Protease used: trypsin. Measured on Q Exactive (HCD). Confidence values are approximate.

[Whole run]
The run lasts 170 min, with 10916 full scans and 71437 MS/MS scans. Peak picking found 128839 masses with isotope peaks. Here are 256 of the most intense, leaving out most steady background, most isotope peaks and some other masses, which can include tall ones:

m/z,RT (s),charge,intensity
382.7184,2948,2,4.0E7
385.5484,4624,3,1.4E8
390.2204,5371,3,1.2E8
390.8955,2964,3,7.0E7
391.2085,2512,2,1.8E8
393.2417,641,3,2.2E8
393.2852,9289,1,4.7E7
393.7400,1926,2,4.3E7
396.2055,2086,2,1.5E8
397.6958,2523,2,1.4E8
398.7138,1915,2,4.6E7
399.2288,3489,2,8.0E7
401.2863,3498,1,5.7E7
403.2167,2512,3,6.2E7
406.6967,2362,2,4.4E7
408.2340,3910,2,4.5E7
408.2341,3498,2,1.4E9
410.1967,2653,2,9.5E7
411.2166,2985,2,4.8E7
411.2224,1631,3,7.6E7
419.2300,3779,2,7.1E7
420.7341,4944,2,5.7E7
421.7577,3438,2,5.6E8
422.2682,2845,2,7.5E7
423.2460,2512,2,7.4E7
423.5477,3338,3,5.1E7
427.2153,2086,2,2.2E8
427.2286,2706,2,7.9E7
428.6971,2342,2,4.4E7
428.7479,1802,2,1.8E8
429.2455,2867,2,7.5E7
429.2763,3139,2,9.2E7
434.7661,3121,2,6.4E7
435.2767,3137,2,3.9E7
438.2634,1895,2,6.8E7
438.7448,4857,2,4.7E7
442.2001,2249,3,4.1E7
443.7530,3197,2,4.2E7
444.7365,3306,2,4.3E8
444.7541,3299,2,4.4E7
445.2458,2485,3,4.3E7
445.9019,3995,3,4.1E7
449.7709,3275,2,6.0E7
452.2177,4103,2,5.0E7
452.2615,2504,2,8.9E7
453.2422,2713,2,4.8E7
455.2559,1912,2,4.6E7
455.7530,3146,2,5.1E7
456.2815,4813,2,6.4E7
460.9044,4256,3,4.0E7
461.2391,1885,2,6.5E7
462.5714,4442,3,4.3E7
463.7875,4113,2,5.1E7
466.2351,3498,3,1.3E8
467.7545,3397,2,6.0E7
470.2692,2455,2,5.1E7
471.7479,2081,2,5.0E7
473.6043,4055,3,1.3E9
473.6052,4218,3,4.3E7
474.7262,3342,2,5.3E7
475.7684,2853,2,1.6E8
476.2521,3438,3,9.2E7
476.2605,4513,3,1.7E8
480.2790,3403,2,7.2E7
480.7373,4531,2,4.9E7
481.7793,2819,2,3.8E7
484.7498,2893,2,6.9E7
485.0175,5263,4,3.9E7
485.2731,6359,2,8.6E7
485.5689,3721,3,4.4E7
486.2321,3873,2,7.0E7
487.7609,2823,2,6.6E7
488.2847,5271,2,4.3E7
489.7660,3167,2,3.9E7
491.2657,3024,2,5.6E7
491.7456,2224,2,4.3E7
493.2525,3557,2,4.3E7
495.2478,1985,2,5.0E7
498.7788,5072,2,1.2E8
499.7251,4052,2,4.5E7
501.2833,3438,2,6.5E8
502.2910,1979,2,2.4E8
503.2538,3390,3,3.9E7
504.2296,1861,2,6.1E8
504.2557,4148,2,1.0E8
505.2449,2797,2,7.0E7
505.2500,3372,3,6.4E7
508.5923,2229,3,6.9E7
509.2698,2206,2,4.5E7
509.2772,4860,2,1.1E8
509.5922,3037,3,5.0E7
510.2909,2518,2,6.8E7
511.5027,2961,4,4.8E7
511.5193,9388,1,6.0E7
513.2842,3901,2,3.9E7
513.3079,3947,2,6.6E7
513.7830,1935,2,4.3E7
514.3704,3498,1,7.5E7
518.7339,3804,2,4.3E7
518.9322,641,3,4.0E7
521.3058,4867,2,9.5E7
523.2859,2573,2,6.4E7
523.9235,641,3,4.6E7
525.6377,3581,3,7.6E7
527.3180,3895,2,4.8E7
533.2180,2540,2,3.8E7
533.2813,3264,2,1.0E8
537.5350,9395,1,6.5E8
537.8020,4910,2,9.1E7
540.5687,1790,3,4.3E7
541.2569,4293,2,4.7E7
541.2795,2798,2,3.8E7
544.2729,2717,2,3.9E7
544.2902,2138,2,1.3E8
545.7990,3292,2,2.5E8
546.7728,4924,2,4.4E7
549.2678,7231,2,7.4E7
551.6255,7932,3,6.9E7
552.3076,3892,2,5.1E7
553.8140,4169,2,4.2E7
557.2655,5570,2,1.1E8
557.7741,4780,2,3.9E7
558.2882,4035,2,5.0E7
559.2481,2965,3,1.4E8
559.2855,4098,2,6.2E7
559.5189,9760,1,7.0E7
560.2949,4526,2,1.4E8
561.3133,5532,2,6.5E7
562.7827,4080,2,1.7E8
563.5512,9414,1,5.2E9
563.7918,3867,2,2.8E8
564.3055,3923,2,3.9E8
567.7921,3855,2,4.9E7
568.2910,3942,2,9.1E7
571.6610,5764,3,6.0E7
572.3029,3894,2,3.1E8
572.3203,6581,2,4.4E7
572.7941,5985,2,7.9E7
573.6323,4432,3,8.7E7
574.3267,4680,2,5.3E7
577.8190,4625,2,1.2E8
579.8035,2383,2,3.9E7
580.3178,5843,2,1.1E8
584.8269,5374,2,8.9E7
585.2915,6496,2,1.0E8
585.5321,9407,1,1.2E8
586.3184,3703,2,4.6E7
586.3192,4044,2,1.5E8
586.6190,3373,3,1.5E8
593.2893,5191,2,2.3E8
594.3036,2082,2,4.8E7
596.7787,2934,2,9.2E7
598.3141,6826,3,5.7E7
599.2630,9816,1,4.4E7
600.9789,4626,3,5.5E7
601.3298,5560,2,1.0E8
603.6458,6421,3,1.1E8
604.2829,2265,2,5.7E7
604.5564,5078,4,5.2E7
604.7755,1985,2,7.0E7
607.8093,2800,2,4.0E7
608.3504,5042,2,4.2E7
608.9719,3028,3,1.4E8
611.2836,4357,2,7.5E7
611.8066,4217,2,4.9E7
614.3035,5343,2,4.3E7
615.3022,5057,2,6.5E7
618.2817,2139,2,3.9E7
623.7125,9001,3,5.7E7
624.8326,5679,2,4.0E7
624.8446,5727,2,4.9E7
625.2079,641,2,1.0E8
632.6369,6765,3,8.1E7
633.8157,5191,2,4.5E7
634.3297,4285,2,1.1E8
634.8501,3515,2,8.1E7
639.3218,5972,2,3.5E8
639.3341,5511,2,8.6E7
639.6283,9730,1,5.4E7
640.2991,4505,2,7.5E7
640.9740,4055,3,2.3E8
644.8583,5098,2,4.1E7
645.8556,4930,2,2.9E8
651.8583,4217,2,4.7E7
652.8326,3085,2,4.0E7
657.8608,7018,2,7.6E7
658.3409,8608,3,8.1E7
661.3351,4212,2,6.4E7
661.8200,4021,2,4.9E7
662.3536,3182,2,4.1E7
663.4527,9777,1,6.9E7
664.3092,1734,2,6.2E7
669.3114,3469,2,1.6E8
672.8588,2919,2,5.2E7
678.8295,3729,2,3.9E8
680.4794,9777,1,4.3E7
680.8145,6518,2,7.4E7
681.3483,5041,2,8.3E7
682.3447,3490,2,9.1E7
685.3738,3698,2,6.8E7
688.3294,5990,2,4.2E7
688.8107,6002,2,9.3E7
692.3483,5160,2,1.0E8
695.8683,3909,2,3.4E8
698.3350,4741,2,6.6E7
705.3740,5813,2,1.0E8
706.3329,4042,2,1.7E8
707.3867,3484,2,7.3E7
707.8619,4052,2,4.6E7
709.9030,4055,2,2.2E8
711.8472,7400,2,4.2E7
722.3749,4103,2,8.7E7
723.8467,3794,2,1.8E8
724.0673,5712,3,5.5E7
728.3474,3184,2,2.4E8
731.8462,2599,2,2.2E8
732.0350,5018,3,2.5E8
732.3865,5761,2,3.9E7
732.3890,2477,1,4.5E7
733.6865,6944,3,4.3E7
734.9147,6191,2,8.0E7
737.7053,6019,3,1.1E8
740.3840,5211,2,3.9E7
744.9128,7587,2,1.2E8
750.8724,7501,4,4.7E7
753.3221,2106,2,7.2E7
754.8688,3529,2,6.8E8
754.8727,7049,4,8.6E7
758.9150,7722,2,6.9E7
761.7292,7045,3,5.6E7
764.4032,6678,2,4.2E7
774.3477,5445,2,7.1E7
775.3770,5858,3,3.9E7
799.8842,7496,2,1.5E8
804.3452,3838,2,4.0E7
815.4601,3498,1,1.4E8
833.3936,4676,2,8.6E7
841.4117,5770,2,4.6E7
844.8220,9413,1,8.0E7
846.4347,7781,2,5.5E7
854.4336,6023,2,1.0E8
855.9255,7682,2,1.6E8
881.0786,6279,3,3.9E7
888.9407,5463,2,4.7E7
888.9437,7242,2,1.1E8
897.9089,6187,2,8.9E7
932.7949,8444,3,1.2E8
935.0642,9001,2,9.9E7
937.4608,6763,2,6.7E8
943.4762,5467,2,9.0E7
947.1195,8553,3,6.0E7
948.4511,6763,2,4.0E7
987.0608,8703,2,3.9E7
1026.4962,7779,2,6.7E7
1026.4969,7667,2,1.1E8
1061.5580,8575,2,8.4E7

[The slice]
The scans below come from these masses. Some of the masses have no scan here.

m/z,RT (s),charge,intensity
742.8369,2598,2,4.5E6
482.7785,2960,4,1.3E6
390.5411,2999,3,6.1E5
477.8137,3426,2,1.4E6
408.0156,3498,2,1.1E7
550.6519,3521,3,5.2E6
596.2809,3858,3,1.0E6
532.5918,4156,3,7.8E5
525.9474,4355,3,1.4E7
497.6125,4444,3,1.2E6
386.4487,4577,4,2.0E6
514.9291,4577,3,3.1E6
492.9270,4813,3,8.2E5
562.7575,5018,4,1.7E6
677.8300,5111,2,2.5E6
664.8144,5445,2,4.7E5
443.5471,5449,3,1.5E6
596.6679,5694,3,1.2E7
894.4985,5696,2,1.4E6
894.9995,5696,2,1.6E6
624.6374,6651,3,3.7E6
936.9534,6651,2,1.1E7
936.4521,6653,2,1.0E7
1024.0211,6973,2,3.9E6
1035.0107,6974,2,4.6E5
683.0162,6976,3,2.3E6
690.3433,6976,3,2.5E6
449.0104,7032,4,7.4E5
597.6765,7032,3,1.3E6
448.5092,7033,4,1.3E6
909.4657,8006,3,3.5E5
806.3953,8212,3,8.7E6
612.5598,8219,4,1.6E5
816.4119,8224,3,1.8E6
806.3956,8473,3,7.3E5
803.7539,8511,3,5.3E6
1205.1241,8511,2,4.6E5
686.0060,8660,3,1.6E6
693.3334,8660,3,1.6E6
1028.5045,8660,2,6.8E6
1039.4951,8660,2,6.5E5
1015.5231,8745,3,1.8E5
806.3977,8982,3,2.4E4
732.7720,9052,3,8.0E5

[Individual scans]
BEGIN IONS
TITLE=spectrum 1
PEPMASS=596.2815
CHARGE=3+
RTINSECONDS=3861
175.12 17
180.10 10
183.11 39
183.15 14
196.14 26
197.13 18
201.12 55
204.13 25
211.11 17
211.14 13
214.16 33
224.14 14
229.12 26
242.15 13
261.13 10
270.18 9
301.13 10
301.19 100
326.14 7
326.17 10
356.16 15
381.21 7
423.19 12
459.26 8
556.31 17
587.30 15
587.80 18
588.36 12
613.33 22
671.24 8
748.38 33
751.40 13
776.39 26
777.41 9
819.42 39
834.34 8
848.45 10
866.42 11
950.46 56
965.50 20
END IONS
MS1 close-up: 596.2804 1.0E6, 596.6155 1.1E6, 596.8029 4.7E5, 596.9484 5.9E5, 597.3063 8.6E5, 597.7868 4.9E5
Fragment ions: 201.12 is a2; 204.13 is y2; 211.11 is b2-H2O; 229.12 is b2; 301.19 is y3; 326.14 is b3-H2O; 326.17 is internal DPL; 423.19 is b4-H2O
Peptide: EVDPLVYHM[Oxidation]AAEDPGK (60%)

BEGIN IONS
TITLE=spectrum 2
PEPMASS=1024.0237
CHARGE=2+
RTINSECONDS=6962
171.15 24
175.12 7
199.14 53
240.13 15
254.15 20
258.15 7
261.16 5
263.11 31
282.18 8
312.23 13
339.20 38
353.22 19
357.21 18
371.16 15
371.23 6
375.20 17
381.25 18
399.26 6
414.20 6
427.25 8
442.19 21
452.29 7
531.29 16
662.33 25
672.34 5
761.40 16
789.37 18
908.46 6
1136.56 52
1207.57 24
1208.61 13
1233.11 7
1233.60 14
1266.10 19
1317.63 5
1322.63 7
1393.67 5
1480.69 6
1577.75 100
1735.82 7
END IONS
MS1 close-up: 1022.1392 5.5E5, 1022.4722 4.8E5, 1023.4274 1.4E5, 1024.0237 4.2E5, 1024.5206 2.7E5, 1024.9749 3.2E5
Fragment ions: 171.15 is a2; 199.14 is b2; 261.16 is y2; 312.23 is b3; 371.16 is internal PSAD; 371.23 is internal VISA; 375.20 is y3; 381.25 is b4-H2O; 399.26 is b4; 442.19 is internal PSADA; 452.29 is b5-H2O; 531.29 is y5; 662.33 is y6; 761.40 is y7; 789.37 is y15++; 908.46 is y8; 1136.56 is y10; 1322.63 is y12; 1393.67 is y13; 1480.69 is y14; 1577.75 is y15; 1735.82 is y17
Peptide: VVISAPSADAPMFVMGVNNK (99%)

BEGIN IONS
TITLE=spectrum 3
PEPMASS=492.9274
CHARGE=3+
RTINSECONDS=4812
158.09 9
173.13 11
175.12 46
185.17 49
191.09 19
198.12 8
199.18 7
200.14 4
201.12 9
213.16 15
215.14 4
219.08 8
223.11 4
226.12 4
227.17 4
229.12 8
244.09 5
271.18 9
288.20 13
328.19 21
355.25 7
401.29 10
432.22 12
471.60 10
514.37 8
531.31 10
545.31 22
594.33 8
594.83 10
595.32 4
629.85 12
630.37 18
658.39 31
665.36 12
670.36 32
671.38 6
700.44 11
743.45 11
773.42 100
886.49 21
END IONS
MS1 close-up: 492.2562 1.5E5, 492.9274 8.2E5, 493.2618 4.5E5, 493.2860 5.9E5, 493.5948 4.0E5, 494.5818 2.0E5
Fragment ions: 158.09 is y1-NH3; 175.12 is y1; 191.09 is a2; 219.08 is b2; 226.12 is b3-CH4SO; 271.18 is y2-NH3; 288.20 is y2; 401.29 is y3; 471.60 is precursor-CH4SO+++; 514.37 is y4; 594.33 is y10++; 594.83 is y10++ isotope; 629.85 is y11++; 665.36 is y12++; 700.44 is y6
Peptide: M[Oxidation]AACLRDGEIILR (99%)

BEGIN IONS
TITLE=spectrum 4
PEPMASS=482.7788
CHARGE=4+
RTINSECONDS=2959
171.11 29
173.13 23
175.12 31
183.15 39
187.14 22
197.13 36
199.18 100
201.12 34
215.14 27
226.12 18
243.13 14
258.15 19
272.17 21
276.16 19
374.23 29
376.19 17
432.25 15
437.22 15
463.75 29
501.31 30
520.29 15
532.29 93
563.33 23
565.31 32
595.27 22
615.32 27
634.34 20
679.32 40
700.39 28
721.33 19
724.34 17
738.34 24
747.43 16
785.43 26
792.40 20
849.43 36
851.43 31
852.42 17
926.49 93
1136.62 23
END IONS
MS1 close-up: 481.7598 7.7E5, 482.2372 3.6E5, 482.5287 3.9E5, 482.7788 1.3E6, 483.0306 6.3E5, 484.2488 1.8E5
Fragment ions: 199.18 is a2; 437.22 is internal VEAH; 463.75 is y7++; 501.31 is b9++; 520.29 is y8++; 563.33 is y4; 700.39 is y5; 926.49 is y7; 1136.62 is y9
Peptide: IIKVEAHPIPEHYRPK picked at isotope +1 (90%)

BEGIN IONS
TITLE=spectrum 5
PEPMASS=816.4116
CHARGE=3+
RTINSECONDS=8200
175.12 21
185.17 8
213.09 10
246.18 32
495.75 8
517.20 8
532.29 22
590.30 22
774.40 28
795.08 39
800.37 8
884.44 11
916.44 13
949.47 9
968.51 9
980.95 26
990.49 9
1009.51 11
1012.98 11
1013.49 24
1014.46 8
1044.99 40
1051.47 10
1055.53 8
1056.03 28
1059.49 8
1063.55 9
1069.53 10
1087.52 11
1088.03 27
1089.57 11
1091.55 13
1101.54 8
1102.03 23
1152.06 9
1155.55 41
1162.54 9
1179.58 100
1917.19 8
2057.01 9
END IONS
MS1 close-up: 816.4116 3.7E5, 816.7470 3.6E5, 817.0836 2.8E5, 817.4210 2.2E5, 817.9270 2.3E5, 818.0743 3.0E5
Fragment ions: 246.18 is y2; 495.75 is b9-H2O++; 590.30 is y10++; 774.40 is b7; 916.44 is b16++; 980.95 is b17++; 990.49 is b9-H2O; 1044.99 is b18++; 1063.55 is y19-H2O++; 1101.54 is b19++; 1155.55 is b10; 1162.54 is y10-NH3; 1179.58 is y10
Peptide: M[Oxidation]RLTQGAFSFLPDLTDEQIVK plus a sodium ion in place of a proton (+21.982 Da), site not determined (40%)

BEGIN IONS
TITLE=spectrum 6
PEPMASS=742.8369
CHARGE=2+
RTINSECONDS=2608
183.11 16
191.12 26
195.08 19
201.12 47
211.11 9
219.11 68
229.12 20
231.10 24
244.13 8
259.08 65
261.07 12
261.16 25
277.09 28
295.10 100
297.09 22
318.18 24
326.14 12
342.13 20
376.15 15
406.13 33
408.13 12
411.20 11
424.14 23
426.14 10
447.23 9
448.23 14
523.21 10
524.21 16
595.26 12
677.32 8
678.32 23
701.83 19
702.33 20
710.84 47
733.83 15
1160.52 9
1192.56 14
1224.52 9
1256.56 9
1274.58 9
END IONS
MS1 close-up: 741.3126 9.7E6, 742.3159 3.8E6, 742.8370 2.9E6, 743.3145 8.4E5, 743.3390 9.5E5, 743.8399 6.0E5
Fragment ions: 201.12 is a2; 211.11 is b2-H2O; 229.12 is b2; 244.13 is y2-NH3; 261.16 is y2; 678.32 is y11++; 710.84 is precursor-CH4SO++; 733.83 is precursor-H2O++; 1160.52 is b10-CH4SO; 1192.56 is y10-CH4SO; 1224.52 is b10; 1256.56 is y10
Peptide: EVDEQM[Oxidation]INVQNK, carrying a sodium ion in place of a proton (+21.982 Da) at an undetermined site (15%); else EVDEQM[Oxidation]LNVQNK plus a sodium ion in place of a proton (+21.982 Da), site not determined (15%)

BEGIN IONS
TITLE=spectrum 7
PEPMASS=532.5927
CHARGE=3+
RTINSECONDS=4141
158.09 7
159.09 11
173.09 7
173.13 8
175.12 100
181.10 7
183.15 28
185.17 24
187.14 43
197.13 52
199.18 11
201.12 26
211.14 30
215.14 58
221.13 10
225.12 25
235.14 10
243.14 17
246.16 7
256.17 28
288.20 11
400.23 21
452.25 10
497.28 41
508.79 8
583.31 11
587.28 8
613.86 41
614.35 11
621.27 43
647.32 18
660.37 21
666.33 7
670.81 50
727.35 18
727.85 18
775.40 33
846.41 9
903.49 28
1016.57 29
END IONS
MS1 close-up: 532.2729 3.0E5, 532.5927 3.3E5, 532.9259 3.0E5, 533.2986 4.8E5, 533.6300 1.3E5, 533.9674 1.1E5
Fragment ions: 158.09 is y1-NH3; 175.12 is y1; 246.16 is y2; 256.17 is b3; 400.23 is y4; 497.28 is y5; 621.27 is y11++; 670.81 is y12++; 727.35 is y13++
Peptide: AALVYGQMNEPPGAR plus a sodium ion in place of a proton (+21.982 Da), site not determined (90%)

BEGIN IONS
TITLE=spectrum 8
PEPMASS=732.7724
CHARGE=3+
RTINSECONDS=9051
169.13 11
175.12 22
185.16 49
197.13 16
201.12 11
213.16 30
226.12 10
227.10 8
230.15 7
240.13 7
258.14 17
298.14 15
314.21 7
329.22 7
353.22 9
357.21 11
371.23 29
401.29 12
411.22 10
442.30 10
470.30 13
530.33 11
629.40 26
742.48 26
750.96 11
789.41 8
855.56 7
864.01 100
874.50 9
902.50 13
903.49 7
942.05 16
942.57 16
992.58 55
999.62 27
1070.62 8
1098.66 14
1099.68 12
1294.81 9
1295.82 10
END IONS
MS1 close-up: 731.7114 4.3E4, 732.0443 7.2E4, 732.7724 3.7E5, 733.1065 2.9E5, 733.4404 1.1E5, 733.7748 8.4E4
Fragment ions: 169.13 is internal VP-CO; 175.12 is y1; 185.16 is a2; 197.13 is internal VP; 201.12 is internal VT; 213.16 is b2; 240.13 is internal VTG-H2O; 258.14 is internal VTG; 314.21 is b3; 353.22 is b4-H2O; 357.21 is internal VTGV; 371.23 is b4; 401.29 is y3; 442.30 is a5; 470.30 is b5; 530.33 is y4; 629.40 is y5; 742.48 is y6; 789.41 is b8; 855.56 is y7; 864.01 is y16++; 874.50 is a9; 902.50 is b9; 942.05 is y18++; 992.58 is y19++; 999.62 is y9; 1098.66 is precursor++; 1294.81 is y12; 1295.82 is y12 isotope
Peptide: IVTGVPEAIPVVGSLLVELLR with a sodium ion in place of a proton (+21.982 Da); the site is not settled (90%)

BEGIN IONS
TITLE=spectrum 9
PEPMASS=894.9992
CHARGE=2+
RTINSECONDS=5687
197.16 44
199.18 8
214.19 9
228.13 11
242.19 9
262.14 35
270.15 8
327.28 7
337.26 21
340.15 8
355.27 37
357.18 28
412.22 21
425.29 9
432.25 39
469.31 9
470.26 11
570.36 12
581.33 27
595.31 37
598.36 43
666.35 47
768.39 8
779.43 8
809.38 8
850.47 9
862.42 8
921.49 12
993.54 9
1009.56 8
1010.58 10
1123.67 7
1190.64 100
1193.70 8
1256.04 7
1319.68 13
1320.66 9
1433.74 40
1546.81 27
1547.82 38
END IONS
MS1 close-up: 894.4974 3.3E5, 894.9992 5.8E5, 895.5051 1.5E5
Fragment ions: 214.19 is a2; 228.13 is internal IN; 242.19 is b2; 262.14 is y2; 270.15 is internal PTA; 327.28 is a3; 337.26 is b3-H2O; 355.27 is b3; 357.18 is internal INE; 412.22 is internal PTAAA; 432.25 is y4; 469.31 is b4; 470.26 is internal IINE; 570.36 is a5; 581.33 is b5-NH3; 595.31 is y5; 598.36 is b5; 666.35 is y6; 779.43 is y7; 850.47 is y8; 921.49 is y9; 1009.56 is b10; 1190.64 is y12; 1193.70 is b12; 1319.68 is y13; 1433.74 is y14; 1546.81 is y15; 1547.82 is y15 isotope
Peptide: KIINEPTAAAIAYGLDK picked at isotope +1 (99%)

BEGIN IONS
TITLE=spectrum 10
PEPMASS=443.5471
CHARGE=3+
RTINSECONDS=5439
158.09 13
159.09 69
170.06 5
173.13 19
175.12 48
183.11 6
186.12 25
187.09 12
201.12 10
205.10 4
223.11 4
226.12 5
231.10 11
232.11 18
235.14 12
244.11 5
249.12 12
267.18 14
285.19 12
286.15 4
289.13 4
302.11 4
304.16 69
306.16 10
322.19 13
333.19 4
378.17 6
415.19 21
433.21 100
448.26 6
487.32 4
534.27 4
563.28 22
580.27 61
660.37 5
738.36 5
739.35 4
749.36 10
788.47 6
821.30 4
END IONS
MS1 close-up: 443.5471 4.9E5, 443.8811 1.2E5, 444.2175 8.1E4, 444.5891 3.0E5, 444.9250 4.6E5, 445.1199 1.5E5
Fragment ions: 158.09 is y1-NH3; 159.09 is immonium W; 175.12 is y1; 186.12 is b2; 267.18 is b3-H2O; 285.19 is b3; 286.15 is y2-H2O; 302.11 is internal DW; 304.16 is y2; 378.17 is internal VYD; 415.19 is y3-H2O; 433.21 is y3; 448.26 is b4; 563.28 is b5; 580.27 is y4; 749.36 is b6
Peptide: GKVYDWFEER (99%)

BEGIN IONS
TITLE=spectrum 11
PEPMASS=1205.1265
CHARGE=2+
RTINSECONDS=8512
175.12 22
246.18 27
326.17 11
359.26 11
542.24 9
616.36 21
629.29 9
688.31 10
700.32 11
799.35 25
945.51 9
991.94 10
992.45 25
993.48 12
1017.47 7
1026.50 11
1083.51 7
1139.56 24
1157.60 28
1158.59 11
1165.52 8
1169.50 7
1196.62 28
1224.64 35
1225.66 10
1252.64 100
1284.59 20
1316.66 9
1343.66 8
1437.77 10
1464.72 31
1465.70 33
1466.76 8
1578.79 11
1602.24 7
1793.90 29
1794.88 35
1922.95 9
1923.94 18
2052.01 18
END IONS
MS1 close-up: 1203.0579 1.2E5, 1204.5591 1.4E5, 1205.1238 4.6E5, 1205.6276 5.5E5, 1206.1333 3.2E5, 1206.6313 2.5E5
Fragment ions: 246.18 is y2; 326.17 is internal LPD; 359.26 is y3; 616.36 is y5; 945.51 is y8; 1017.47 is b18-NH3++; 1139.56 is b10; 1157.60 is y10; 1196.62 is precursor-NH3++; 1252.64 is b11; 1464.72 is b13; 1793.90 is b16; 1922.95 is b17; 1923.94 is b17 isotope
Peptide: MRLTQGAFSFLPDLTDEQIVK (90%)

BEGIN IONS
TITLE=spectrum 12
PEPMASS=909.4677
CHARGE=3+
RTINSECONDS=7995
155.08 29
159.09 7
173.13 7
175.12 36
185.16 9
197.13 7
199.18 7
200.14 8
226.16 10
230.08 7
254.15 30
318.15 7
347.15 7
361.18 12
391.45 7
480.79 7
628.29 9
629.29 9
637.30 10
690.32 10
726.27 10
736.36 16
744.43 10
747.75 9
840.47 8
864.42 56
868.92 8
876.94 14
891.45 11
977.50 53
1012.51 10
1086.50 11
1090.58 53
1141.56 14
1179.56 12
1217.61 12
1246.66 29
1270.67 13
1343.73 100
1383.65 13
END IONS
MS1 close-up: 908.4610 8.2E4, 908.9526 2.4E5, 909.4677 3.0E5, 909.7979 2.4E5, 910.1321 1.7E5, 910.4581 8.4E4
Fragment ions: 155.08 is internal PG; 175.12 is y1; 230.08 is internal DN; 254.15 is internal PGV; 361.18 is y3; 637.30 is y5; 736.36 is y6; 864.42 is y7; 977.50 is y8; 1090.58 is y9; 1141.56 is b10; 1246.66 is y11; 1343.73 is y12; 1383.65 is b12
Peptide: KTQVFSTYADNQPGVLIQVFEGER (90%)

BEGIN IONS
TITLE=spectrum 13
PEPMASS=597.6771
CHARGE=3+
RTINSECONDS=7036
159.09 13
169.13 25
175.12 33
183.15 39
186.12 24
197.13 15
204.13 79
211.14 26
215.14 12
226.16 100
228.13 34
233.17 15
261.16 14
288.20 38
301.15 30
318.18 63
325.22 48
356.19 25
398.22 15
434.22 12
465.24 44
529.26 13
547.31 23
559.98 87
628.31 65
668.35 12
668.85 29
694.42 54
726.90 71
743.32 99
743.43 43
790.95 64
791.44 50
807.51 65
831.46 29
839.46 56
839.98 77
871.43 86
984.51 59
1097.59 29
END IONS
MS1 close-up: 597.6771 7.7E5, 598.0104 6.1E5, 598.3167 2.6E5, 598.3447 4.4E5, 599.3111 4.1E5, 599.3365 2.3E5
Fragment ions: 183.15 is a2; 186.12 is y2-H2O; 204.13 is y2; 211.14 is b2; 226.16 is internal PK; 228.13 is internal VQ; 301.15 is y3-NH3; 318.18 is y3; 325.22 is internal PKV; 356.19 is internal VQQ; 465.24 is y4; 559.98 is y14+++; 628.31 is y5; 668.35 is y11-H2O++; 668.85 is y11-NH3++; 694.42 is b6; 726.90 is y12++; 790.95 is y13++; 807.51 is b7; 839.46 is y14++; 871.43 is y7; 984.51 is y8; 1097.59 is y9
Peptide: IPKVQQLLKDYFNGK (99%)

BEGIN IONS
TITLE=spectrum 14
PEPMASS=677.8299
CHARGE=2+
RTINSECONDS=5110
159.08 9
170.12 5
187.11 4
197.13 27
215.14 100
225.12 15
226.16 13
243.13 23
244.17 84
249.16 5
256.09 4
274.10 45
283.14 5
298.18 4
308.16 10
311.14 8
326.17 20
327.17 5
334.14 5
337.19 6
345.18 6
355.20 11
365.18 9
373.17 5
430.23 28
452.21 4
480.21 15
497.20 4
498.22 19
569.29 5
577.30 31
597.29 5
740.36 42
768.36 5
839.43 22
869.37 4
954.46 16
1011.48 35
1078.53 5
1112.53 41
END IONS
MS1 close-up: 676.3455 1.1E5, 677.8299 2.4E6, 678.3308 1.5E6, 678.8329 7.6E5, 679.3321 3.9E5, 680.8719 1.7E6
Fragment ions: 159.08 is internal TG; 215.14 is a2; 225.12 is b2-H2O; 226.16 is y2-H2O; 243.13 is b2; 244.17 is y2; 256.09 is internal TGD-H2O; 274.10 is internal TGD; 283.14 is internal YF-CO; 311.14 is internal YF; 326.17 is b3-H2O; 334.14 is internal FGE; 355.20 is y3-H2O; 373.17 is internal TGDV; 430.23 is y4; 497.20 is internal YFGE; 498.22 is b5-H2O; 577.30 is y5; 597.29 is b6-H2O; 740.36 is y6; 839.43 is y7; 954.46 is y8; 1011.48 is y9; 1112.53 is y10
Peptide: ELTGDVYFGEPK (99%)

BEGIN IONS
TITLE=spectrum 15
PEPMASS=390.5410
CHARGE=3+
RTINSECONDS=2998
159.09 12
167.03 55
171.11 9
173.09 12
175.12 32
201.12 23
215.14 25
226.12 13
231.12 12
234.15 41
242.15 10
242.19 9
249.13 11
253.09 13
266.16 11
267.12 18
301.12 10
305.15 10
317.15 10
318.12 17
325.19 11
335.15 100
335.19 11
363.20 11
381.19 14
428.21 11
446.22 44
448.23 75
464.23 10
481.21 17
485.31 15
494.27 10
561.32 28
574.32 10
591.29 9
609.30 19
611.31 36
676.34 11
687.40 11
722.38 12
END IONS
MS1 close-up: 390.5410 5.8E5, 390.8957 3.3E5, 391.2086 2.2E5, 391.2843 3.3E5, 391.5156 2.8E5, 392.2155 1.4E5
Fragment ions: 175.12 is y1; 249.13 is b2-NH3; 253.09 is internal HD; 266.16 is b2; 305.15 is b5++; 318.12 is y2-NH3; 335.15 is y2; 381.19 is b3; 448.23 is y3; 481.21 is internal HDLD; 494.27 is b4; 561.32 is y4; 591.29 is b5-H2O; 609.30 is b5; 676.34 is y5; 722.38 is b6
Peptide: KHDLDLIC[Carbamidomethyl]R (99%)

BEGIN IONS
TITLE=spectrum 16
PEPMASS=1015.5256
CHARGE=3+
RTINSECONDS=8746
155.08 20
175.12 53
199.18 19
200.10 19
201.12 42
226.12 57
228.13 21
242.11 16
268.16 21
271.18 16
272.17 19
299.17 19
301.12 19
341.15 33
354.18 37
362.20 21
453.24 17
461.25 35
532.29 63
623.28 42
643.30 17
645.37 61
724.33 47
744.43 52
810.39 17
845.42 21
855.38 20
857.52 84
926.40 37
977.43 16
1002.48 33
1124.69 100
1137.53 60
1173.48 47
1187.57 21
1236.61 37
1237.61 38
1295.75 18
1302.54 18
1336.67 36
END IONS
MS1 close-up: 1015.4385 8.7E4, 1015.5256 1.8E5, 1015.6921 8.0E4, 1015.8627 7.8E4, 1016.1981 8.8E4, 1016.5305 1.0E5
Fragment ions: 155.08 is internal PG; 175.12 is y1; 228.13 is internal LN; 268.16 is internal PGI; 341.15 is b3-H2O; 461.25 is y4; 532.29 is y5; 645.37 is y6; 744.43 is y7; 810.39 is b7-NH3; 857.52 is y8; 1002.48 is y19++; 1124.69 is y11; 1295.75 is y13
Peptide: EQTLNQILTEMDGFEGNPGIIVIAATNR (90%)

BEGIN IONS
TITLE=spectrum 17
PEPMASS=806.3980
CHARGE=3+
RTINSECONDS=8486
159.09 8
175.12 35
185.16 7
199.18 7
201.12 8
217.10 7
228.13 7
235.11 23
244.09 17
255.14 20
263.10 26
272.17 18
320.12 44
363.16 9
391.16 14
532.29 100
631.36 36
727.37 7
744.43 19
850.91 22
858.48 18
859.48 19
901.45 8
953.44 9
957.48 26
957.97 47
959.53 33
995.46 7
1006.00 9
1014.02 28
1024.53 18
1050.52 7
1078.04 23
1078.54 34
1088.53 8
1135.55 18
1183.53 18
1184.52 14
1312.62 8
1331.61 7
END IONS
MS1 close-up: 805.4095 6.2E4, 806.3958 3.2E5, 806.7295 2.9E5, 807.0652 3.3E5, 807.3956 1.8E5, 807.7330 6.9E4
Fragment ions: 175.12 is y1; 201.12 is internal VT; 228.13 is internal LN; 235.11 is a2; 244.09 is internal DGA; 255.14 is y2-NH3; 263.10 is b2; 272.17 is y2; 320.12 is b3; 363.16 is a4; 391.16 is b4; 532.29 is y4; 631.36 is y5; 744.43 is y6; 850.91 is y14++; 858.48 is y7; 859.48 is y7 isotope; 957.48 is y16++; 959.53 is y8; 1014.02 is y17++; 1078.04 is y19++; 1078.54 is y19++ isotope; 1135.55 is y20++; 1183.53 is b11
Peptide: FDGALNVDVTEFQTNLVPYPR + a sodium ion in place of a proton (+21.982 Da) (site open) (65%); else FDGAINVDVTEFQTNLVPYPR, carrying a sodium ion in place of a proton (+21.982 Da) at an undetermined site (25%)

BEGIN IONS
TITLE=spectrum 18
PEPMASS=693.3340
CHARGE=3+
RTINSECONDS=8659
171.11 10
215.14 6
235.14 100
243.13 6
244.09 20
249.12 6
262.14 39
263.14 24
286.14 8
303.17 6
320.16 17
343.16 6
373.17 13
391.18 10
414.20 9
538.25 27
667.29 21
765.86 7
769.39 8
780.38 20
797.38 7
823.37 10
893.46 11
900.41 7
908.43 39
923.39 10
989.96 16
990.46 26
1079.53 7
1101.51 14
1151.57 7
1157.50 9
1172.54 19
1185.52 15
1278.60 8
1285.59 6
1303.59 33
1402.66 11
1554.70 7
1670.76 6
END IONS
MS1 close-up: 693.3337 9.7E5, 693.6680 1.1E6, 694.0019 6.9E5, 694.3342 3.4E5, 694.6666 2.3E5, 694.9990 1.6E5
Fragment ions: 171.11 is internal GL; 215.14 is internal LE-CO; 235.14 is a2; 243.13 is internal LE; 244.09 is internal DQ; 262.14 is y2; 263.14 is b2; 286.14 is internal GLD; 320.16 is b3; 343.16 is internal DQV; 373.17 is y3-H2O; 391.18 is y3; 414.20 is internal GLDQ; 538.25 is y4; 667.29 is y5; 765.86 is y13++; 780.38 is y6; 823.37 is y14++; 893.46 is y7; 908.43 is y16++; 989.96 is y17++; 990.46 is y17++ isotope; 1101.51 is y9; 1172.54 is y10; 1185.52 is b11; 1285.59 is y11-H2O; 1303.59 is y11; 1402.66 is y12
Peptide: VYGLDQVMAGELLEFEDK plus a sodium ion in place of a proton (+21.982 Da), site not determined (90%)

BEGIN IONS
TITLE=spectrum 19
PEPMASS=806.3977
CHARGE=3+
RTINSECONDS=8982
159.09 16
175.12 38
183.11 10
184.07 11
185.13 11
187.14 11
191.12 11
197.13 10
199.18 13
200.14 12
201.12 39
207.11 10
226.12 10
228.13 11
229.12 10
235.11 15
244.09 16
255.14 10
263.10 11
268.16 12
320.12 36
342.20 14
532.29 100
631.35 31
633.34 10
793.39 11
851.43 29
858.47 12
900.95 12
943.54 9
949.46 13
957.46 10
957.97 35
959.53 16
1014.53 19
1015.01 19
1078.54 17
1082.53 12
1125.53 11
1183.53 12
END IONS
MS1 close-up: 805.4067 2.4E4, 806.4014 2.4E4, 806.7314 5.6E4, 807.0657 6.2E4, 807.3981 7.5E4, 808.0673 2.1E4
Fragment ions: 175.12 is y1; 183.11 is internal VT-H2O; 185.13 is internal AL; 197.13 is internal VP; 200.14 is internal LN-CO; 201.12 is internal VT; 228.13 is internal LN; 235.11 is a2; 244.09 is internal DGA; 255.14 is y2-NH3; 263.10 is b2; 320.12 is b3; 532.29 is y4; 631.35 is y5; 858.47 is y7; 957.46 is y16++; 959.53 is y8
Peptide: FDGALNVDVTEFQTNLVPYPR with a sodium ion in place of a proton (+21.982 Da) (unlocalised) (65%); else FDGAINVDVTEFQTNLVPYPR with a sodium ion in place of a proton (+21.982 Da) (unlocalised) (25%)

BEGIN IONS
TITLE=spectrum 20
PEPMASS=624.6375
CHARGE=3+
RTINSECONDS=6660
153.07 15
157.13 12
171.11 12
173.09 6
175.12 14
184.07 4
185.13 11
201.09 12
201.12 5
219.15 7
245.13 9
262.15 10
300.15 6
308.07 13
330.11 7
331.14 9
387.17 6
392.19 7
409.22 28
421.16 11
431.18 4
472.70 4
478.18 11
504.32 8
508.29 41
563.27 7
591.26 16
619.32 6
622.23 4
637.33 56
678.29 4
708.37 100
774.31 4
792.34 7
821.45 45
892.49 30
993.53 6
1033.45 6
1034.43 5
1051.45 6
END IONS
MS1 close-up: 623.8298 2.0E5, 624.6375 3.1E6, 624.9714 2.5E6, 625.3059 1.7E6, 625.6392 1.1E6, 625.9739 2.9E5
Fragment ions: 171.11 is b2; 175.12 is y1; 245.13 is y2-NH3; 262.15 is y2; 331.14 is b3; 392.19 is y3-NH3; 409.22 is y3; 508.29 is y4; 619.32 is y5-H2O; 637.33 is y5
Peptide: AVC[Carbamidomethyl]MISNSTAISEVFSR (90%)

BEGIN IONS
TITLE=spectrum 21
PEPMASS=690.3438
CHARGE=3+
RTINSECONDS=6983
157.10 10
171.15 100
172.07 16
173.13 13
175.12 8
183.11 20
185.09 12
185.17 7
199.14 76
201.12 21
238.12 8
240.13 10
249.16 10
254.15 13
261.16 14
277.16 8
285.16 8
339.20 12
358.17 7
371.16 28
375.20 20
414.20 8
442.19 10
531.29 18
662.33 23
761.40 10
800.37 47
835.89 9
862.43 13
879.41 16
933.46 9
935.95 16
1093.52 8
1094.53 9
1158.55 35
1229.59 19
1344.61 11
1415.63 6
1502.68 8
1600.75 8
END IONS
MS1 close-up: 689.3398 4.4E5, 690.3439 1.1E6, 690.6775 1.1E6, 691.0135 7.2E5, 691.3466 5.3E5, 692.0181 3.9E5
Compared with scan 2, this peptide measures about 21.98 Da heavier. Recurring here: scan 2's b2, y2, y3, y5, y6 and y7. Moved by the same mass, divided by the ion's charge: that scan's y12 to 1344.61, y13 to 1415.63, y14 to 1502.68, y15++ to 800.37.
Fragment ions: 157.10 is internal GV; 171.15 is a2; 173.13 is internal IS-CO; 183.11 is internal IS-H2O; 185.09 is internal PS; 199.14 is b2; 201.12 is internal IS; 261.16 is y2; 358.17 is y3-NH3; 375.20 is y3; 531.29 is y5; 662.33 is y6; 761.40 is y7; 800.37 is y15++; 835.89 is y16++; 862.43 is b9; 879.41 is y17++; 933.46 is b10; 935.95 is y18++; 1344.61 is y12; 1415.63 is y13; 1502.68 is y14
Peptide: VVISAPSADAPMFVMGVNNK plus a sodium ion in place of a proton (+21.982 Da), site not determined (90%)

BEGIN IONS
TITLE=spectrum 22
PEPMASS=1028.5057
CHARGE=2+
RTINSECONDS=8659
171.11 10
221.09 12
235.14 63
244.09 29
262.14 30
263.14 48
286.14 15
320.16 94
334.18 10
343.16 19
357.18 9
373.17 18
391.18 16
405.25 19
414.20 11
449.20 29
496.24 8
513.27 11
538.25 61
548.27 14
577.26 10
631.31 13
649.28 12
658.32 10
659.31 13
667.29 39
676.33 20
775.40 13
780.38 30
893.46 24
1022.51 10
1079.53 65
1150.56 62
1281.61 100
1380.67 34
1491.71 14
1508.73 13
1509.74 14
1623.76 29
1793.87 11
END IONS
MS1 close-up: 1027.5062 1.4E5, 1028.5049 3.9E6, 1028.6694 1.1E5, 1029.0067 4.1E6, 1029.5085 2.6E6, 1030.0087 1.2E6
Against scan 18, the neutral mass is about 21.98 Da lighter. Shared peaks include scan 18's b2, b3, y2, y3, y4, y5, y6 and y7. Moved by the same mass: that scan's y9 to 1079.53, y10 to 1150.56, y11 to 1281.61, y12 to 1380.67.
Fragment ions: 171.11 is internal GL; 221.09 is internal YG; 235.14 is a2; 244.09 is internal DQ; 262.14 is y2; 263.14 is b2; 286.14 is internal GLD; 320.16 is b3; 334.18 is internal YGL; 343.16 is internal DQV; 357.18 is internal LDQ; 373.17 is y3-H2O; 391.18 is y3; 414.20 is internal GLDQ; 449.20 is internal YGLD; 538.25 is y4; 548.27 is b5; 658.32 is b6-H2O; 659.31 is b6-NH3; 667.29 is y5; 676.33 is b6; 775.40 is b7; 780.38 is y6; 893.46 is y7; 1022.51 is y8; 1079.53 is y9; 1150.56 is y10; 1281.61 is y11; 1380.67 is y12; 1491.71 is y13-NH3; 1508.73 is y13; 1509.74 is y13 isotope; 1623.76 is y14; 1793.87 is y16
Peptide: VYGLDQVMAGELLEFEDK (90%)

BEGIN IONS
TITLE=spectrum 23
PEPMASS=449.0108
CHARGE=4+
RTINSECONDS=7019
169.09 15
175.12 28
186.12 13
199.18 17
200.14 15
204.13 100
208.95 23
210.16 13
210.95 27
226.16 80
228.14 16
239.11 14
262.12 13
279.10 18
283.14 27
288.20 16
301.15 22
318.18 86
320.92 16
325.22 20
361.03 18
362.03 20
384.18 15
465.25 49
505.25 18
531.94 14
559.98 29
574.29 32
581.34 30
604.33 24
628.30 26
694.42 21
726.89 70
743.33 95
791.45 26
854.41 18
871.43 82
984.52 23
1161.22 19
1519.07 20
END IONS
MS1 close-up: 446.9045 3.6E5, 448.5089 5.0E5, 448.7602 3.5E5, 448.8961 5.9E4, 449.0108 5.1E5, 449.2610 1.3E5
Fragment ions: 186.12 is y2-H2O; 200.14 is internal VQ-CO; 204.13 is y2; 226.16 is internal PK; 228.14 is internal VQ; 279.10 is internal DY; 301.15 is y3-NH3; 318.18 is y3; 325.22 is internal PKV; 465.25 is y4; 559.98 is y14+++; 581.34 is internal PKVQQ; 604.33 is y10-H2O++; 628.30 is y5; 694.42 is b6; 726.89 is y12++; 743.33 is y6; 854.41 is y7-NH3; 871.43 is y7; 984.52 is y8
Peptide: IPKVQQLLKDYFNGK picked at isotope +2 (99%)

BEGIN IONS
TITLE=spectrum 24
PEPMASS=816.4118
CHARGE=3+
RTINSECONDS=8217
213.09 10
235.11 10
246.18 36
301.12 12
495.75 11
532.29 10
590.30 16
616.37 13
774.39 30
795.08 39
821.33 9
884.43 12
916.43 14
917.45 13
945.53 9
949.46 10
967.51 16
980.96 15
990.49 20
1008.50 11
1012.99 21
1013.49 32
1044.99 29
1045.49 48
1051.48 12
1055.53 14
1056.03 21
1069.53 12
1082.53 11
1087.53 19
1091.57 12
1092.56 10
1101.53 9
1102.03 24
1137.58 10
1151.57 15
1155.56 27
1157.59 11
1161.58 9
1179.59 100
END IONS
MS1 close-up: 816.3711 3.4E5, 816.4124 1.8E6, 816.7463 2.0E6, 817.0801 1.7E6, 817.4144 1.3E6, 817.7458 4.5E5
Fragment ions: 213.09 is internal PD; 235.11 is internal FS; 246.18 is y2; 495.75 is b9-H2O++; 590.30 is y10++; 616.37 is y5; 774.39 is b7; 795.08 is precursor-CH4SO+++; 916.43 is b16++; 967.51 is y8; 980.96 is b17++; 990.49 is b9-H2O; 1008.50 is b9; 1044.99 is b18++; 1045.49 is b18++ isotope; 1082.53 is y9; 1091.57 is b10-CH4SO; 1101.53 is b19++; 1155.56 is b10; 1161.58 is y10-H2O; 1179.59 is y10
Peptide: M[Oxidation]RLTQGAFSFLPDLTDEQIVK with a sodium ion in place of a proton (+21.982 Da); the site is not settled (90%)

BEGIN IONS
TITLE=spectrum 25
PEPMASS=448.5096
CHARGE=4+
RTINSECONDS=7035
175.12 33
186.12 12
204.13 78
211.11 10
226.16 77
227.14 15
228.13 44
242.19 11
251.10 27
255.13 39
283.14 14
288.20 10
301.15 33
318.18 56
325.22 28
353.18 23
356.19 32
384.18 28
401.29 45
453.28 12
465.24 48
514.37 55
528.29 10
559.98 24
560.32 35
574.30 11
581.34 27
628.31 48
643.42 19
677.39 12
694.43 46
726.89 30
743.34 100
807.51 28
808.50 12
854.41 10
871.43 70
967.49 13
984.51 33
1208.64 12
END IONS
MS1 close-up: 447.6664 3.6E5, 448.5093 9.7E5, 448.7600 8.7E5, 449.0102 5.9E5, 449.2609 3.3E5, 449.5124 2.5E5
The same neutral mass as scan 13, in a different charge state and at about the same time. Shared peaks include scan 13's y2, y3, y4, y5, y7, y8, y12++ and y14+++.
Fragment ions: 186.12 is y2-H2O; 204.13 is y2; 226.16 is internal PK; 228.13 is internal VQ; 242.19 is internal LK; 301.15 is y3-NH3; 318.18 is y3; 325.22 is internal PKV; 356.19 is internal VQQ; 453.28 is internal PKVQ; 465.24 is y4; 559.98 is y14+++; 560.32 is y14+++ isotope; 581.34 is internal PKVQQ; 628.31 is y5; 677.39 is b6-NH3; 694.43 is b6; 726.89 is y12++; 743.34 is y6; 807.51 is b7; 854.41 is y7-NH3; 871.43 is y7; 967.49 is y8-NH3; 984.51 is y8; 1208.64 is y10-NH3
Peptide: IPKVQQLLKDYFNGK (99%)

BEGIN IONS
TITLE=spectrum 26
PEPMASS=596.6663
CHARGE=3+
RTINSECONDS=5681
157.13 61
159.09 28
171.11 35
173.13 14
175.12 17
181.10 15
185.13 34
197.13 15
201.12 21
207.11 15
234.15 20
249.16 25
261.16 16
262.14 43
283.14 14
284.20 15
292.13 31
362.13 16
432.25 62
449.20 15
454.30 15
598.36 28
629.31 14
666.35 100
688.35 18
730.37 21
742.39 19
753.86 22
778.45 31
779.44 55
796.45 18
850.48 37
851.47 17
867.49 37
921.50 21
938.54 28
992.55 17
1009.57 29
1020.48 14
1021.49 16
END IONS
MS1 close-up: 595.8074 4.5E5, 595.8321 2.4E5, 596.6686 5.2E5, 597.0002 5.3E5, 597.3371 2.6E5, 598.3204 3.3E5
Fragment ions: 157.13 is internal AI-CO; 171.11 is internal GL; 185.13 is internal AI; 262.14 is y2; 292.13 is internal AYG; 432.25 is y4; 449.20 is internal YGLD; 598.36 is b5; 666.35 is y6; 778.45 is b7-H2O; 779.44 is y7; 796.45 is b7; 850.48 is y8; 867.49 is b8; 921.50 is y9; 938.54 is b9; 992.55 is y10; 1009.57 is b10
Peptide: KIINEPTAAAIAYGLDK (99%)

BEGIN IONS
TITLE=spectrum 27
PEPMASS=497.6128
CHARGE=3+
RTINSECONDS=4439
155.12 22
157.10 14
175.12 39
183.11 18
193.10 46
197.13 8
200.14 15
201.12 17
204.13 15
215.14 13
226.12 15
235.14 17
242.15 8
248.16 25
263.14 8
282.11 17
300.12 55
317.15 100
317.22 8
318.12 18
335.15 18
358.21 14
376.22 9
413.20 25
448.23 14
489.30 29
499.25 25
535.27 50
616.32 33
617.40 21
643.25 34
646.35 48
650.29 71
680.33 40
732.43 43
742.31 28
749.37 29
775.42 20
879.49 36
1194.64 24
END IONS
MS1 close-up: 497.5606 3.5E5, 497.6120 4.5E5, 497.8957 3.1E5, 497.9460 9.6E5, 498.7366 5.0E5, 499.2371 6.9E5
Fragment ions: 183.11 is b2-NH3; 200.14 is b2; 248.16 is y2; 282.11 is internal PSD-H2O; 300.12 is internal PSD; 358.21 is y3-H2O; 376.22 is y3; 413.20 is internal PSDL; 489.30 is y4; 499.25 is b5; 617.40 is y5; 646.35 is y11++; 732.43 is y6; 879.49 is y7; 1194.64 is y10
Peptide: KAPSDLFDKLQTK (99%)

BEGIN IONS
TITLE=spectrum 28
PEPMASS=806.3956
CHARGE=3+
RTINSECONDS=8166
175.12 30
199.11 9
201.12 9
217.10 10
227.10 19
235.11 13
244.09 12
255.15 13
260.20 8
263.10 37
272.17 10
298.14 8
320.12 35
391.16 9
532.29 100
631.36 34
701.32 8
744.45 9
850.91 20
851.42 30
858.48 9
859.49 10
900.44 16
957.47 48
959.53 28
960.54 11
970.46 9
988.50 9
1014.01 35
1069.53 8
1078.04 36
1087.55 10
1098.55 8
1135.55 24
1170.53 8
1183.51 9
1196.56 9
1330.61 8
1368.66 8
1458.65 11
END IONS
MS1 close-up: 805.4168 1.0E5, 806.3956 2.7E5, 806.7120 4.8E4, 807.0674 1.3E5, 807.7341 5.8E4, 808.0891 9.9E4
Fragment ions: 175.12 is y1; 201.12 is internal VT; 235.11 is a2; 244.09 is internal DGA; 255.15 is y2-NH3; 263.10 is b2; 272.17 is y2; 320.12 is b3; 391.16 is b4; 532.29 is y4; 631.36 is y5; 744.45 is y6; 850.91 is y14++; 851.42 is y14++ isotope; 858.48 is y7; 859.49 is y7 isotope; 900.44 is y15++; 957.47 is y16++; 959.53 is y8; 1014.01 is y17++; 1069.53 is y19-NH3++; 1078.04 is y19++; 1135.55 is y20++; 1183.51 is b11; 1330.61 is b12; 1458.65 is b13
Peptide: FDGALNVDVTEFQTNLVPYPR with a sodium ion in place of a proton (+21.982 Da) (unlocalised) (65%); else FDGAINVDVTEFQTNLVPYPR + a sodium ion in place of a proton (+21.982 Da) (site open) (25%)

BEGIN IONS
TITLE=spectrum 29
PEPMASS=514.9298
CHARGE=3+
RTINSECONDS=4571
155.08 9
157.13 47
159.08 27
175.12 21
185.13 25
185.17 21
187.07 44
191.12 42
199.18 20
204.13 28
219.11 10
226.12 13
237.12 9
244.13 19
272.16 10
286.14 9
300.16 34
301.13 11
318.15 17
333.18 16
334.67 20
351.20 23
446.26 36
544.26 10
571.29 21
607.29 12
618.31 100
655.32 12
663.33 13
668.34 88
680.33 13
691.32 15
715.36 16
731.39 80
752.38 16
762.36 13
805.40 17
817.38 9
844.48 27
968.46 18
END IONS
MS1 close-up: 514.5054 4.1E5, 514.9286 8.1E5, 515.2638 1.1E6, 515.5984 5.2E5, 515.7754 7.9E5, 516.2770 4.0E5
Fragment ions: 157.13 is a2; 185.13 is b2; 204.13 is y2; 318.15 is internal PGY; 334.67 is y6++; 351.20 is y3; 544.26 is internal DKYH; 571.29 is y5; 668.34 is y6; 715.36 is y12++; 805.40 is y7; 968.46 is y8
Peptide: IAFDKYHPGYFGK (99%)

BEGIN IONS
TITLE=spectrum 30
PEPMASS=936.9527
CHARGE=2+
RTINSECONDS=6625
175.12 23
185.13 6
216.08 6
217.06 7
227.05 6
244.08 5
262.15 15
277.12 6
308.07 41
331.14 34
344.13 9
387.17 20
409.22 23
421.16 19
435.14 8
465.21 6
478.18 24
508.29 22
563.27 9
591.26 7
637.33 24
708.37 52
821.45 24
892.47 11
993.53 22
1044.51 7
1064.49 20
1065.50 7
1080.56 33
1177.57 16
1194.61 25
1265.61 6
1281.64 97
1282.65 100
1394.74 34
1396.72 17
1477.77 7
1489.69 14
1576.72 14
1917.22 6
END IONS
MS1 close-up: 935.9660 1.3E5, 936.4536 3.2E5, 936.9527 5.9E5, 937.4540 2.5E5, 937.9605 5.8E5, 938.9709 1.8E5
Fragment ions: 175.12 is y1; 262.15 is y2; 331.14 is b3; 409.22 is y3; 508.29 is y4; 637.33 is y5
Peptide: AVC[Carbamidomethyl]MISNSTAISEVFSR picked at isotope +1 (85%)

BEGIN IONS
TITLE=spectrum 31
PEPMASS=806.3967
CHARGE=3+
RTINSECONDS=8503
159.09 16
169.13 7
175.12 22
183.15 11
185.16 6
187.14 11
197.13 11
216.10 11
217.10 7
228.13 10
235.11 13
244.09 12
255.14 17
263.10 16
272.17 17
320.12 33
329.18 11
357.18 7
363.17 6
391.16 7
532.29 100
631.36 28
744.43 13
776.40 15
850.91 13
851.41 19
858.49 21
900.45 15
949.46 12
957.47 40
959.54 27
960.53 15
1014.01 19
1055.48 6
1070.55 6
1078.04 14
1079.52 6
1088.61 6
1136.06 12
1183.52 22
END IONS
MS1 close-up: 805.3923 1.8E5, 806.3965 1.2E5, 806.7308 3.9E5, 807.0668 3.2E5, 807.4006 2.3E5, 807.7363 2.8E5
Fragment ions: 169.13 is internal VP-CO; 175.12 is y1; 197.13 is internal VP; 216.10 is internal TN; 228.13 is internal LN; 235.11 is a2; 244.09 is internal DGA; 255.14 is y2-NH3; 263.10 is b2; 272.17 is y2; 320.12 is b3; 329.18 is internal TNL; 357.18 is internal DGAL; 363.17 is a4; 391.16 is b4; 532.29 is y4; 631.36 is y5; 744.43 is y6; 850.91 is y14++; 851.41 is y14++ isotope; 858.49 is y7; 900.45 is y15++; 957.47 is y16++; 959.54 is y8; 1014.01 is y17++; 1070.55 is y9-NH3; 1078.04 is y19++; 1183.52 is b11
Peptide: FDGALNVDVTEFQTNLVPYPR and a sodium ion in place of a proton (+21.982 Da), position not fixed by the fragments (65%); else FDGAINVDVTEFQTNLVPYPR plus a sodium ion in place of a proton (+21.982 Da), site not determined (25%)

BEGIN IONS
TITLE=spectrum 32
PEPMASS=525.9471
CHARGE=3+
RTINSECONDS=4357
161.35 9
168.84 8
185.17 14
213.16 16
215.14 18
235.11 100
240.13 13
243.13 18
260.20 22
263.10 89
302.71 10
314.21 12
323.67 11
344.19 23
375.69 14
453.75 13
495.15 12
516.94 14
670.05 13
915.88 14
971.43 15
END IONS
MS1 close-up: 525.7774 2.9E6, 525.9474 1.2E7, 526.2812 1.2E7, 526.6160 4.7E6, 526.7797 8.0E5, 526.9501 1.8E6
Fragment ions: no ion series assigned
Peptide: no confident match

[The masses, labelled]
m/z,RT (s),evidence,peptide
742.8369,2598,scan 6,"EVDEQM[Oxidation]INVQNK plus a sodium ion in place of a proton (+21.982 Da), site not determined (only a guess)"
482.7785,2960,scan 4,IIKVEAHPIPEHYRPK picked at isotope +1
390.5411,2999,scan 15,KHDLDLIC[Carbamidomethyl]R
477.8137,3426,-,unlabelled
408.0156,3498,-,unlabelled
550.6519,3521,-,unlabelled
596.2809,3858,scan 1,EVDPLVYHM[Oxidation]AAEDPGK (uncertain)
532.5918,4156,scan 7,"AALVYGQMNEPPGAR, carrying a sodium ion in place of a proton (+21.982 Da) at an undetermined site"
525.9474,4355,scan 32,unlabelled
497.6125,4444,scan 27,KAPSDLFDKLQTK
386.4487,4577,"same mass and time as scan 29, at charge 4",IAFDKYHPGYFGK
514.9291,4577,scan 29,IAFDKYHPGYFGK
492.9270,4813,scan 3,M[Oxidation]AACLRDGEIILR
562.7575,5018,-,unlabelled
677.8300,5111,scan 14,ELTGDVYFGEPK
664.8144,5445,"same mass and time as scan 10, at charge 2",GKVYDWFEER
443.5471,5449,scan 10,GKVYDWFEER
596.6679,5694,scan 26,KIINEPTAAAIAYGLDK
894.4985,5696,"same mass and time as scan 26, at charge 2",KIINEPTAAAIAYGLDK
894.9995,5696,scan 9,KIINEPTAAAIAYGLDK picked at isotope +1
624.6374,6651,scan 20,AVC[Carbamidomethyl]MISNSTAISEVFSR
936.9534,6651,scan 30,AVC[Carbamidomethyl]MISNSTAISEVFSR picked at isotope +1
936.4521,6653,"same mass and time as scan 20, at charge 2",AVC[Carbamidomethyl]MISNSTAISEVFSR
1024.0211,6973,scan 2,VVISAPSADAPMFVMGVNNK
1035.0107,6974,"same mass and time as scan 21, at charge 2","VVISAPSADAPMFVMGVNNK and a sodium ion in place of a proton (+21.982 Da), position not fixed by the fragments"
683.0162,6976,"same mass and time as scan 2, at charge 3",VVISAPSADAPMFVMGVNNK
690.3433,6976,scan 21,"VVISAPSADAPMFVMGVNNK plus a sodium ion in place of a proton (+21.982 Da), site not determined"
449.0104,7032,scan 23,IPKVQQLLKDYFNGK picked at isotope +2
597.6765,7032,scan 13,IPKVQQLLKDYFNGK
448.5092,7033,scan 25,IPKVQQLLKDYFNGK
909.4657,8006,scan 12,KTQVFSTYADNQPGVLIQVFEGER
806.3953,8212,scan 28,FDGALNVDVTEFQTNLVPYPR with a sodium ion in place of a proton (+21.982 Da) (unlocalised) (I or L uncertain)
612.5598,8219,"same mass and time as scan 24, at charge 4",M[Oxidation]RLTQGAFSFLPDLTDEQIVK with a sodium ion in place of a proton (+21.982 Da) (unlocalised)
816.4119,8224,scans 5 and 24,M[Oxidation]RLTQGAFSFLPDLTDEQIVK + a sodium ion in place of a proton (+21.982 Da) (site open)
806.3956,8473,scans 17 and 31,"FDGALNVDVTEFQTNLVPYPR, carrying a sodium ion in place of a proton (+21.982 Da) at an undetermined site (I or L uncertain)"
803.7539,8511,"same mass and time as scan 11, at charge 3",MRLTQGAFSFLPDLTDEQIVK
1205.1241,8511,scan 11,MRLTQGAFSFLPDLTDEQIVK
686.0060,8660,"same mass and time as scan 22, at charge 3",VYGLDQVMAGELLEFEDK
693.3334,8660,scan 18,"VYGLDQVMAGELLEFEDK plus a sodium ion in place of a proton (+21.982 Da), site not determined"
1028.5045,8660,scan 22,VYGLDQVMAGELLEFEDK
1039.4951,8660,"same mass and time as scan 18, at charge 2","VYGLDQVMAGELLEFEDK, carrying a sodium ion in place of a proton (+21.982 Da) at an undetermined site"
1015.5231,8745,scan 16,EQTLNQILTEMDGFEGNPGIIVIAATNR
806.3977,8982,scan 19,FDGALNVDVTEFQTNLVPYPR + a sodium ion in place of a proton (+21.982 Da) (site open) (I or L uncertain)
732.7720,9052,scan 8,IVTGVPEAIPVVGSLLVELLR + a sodium ion in place of a proton (+21.982 Da) (site open)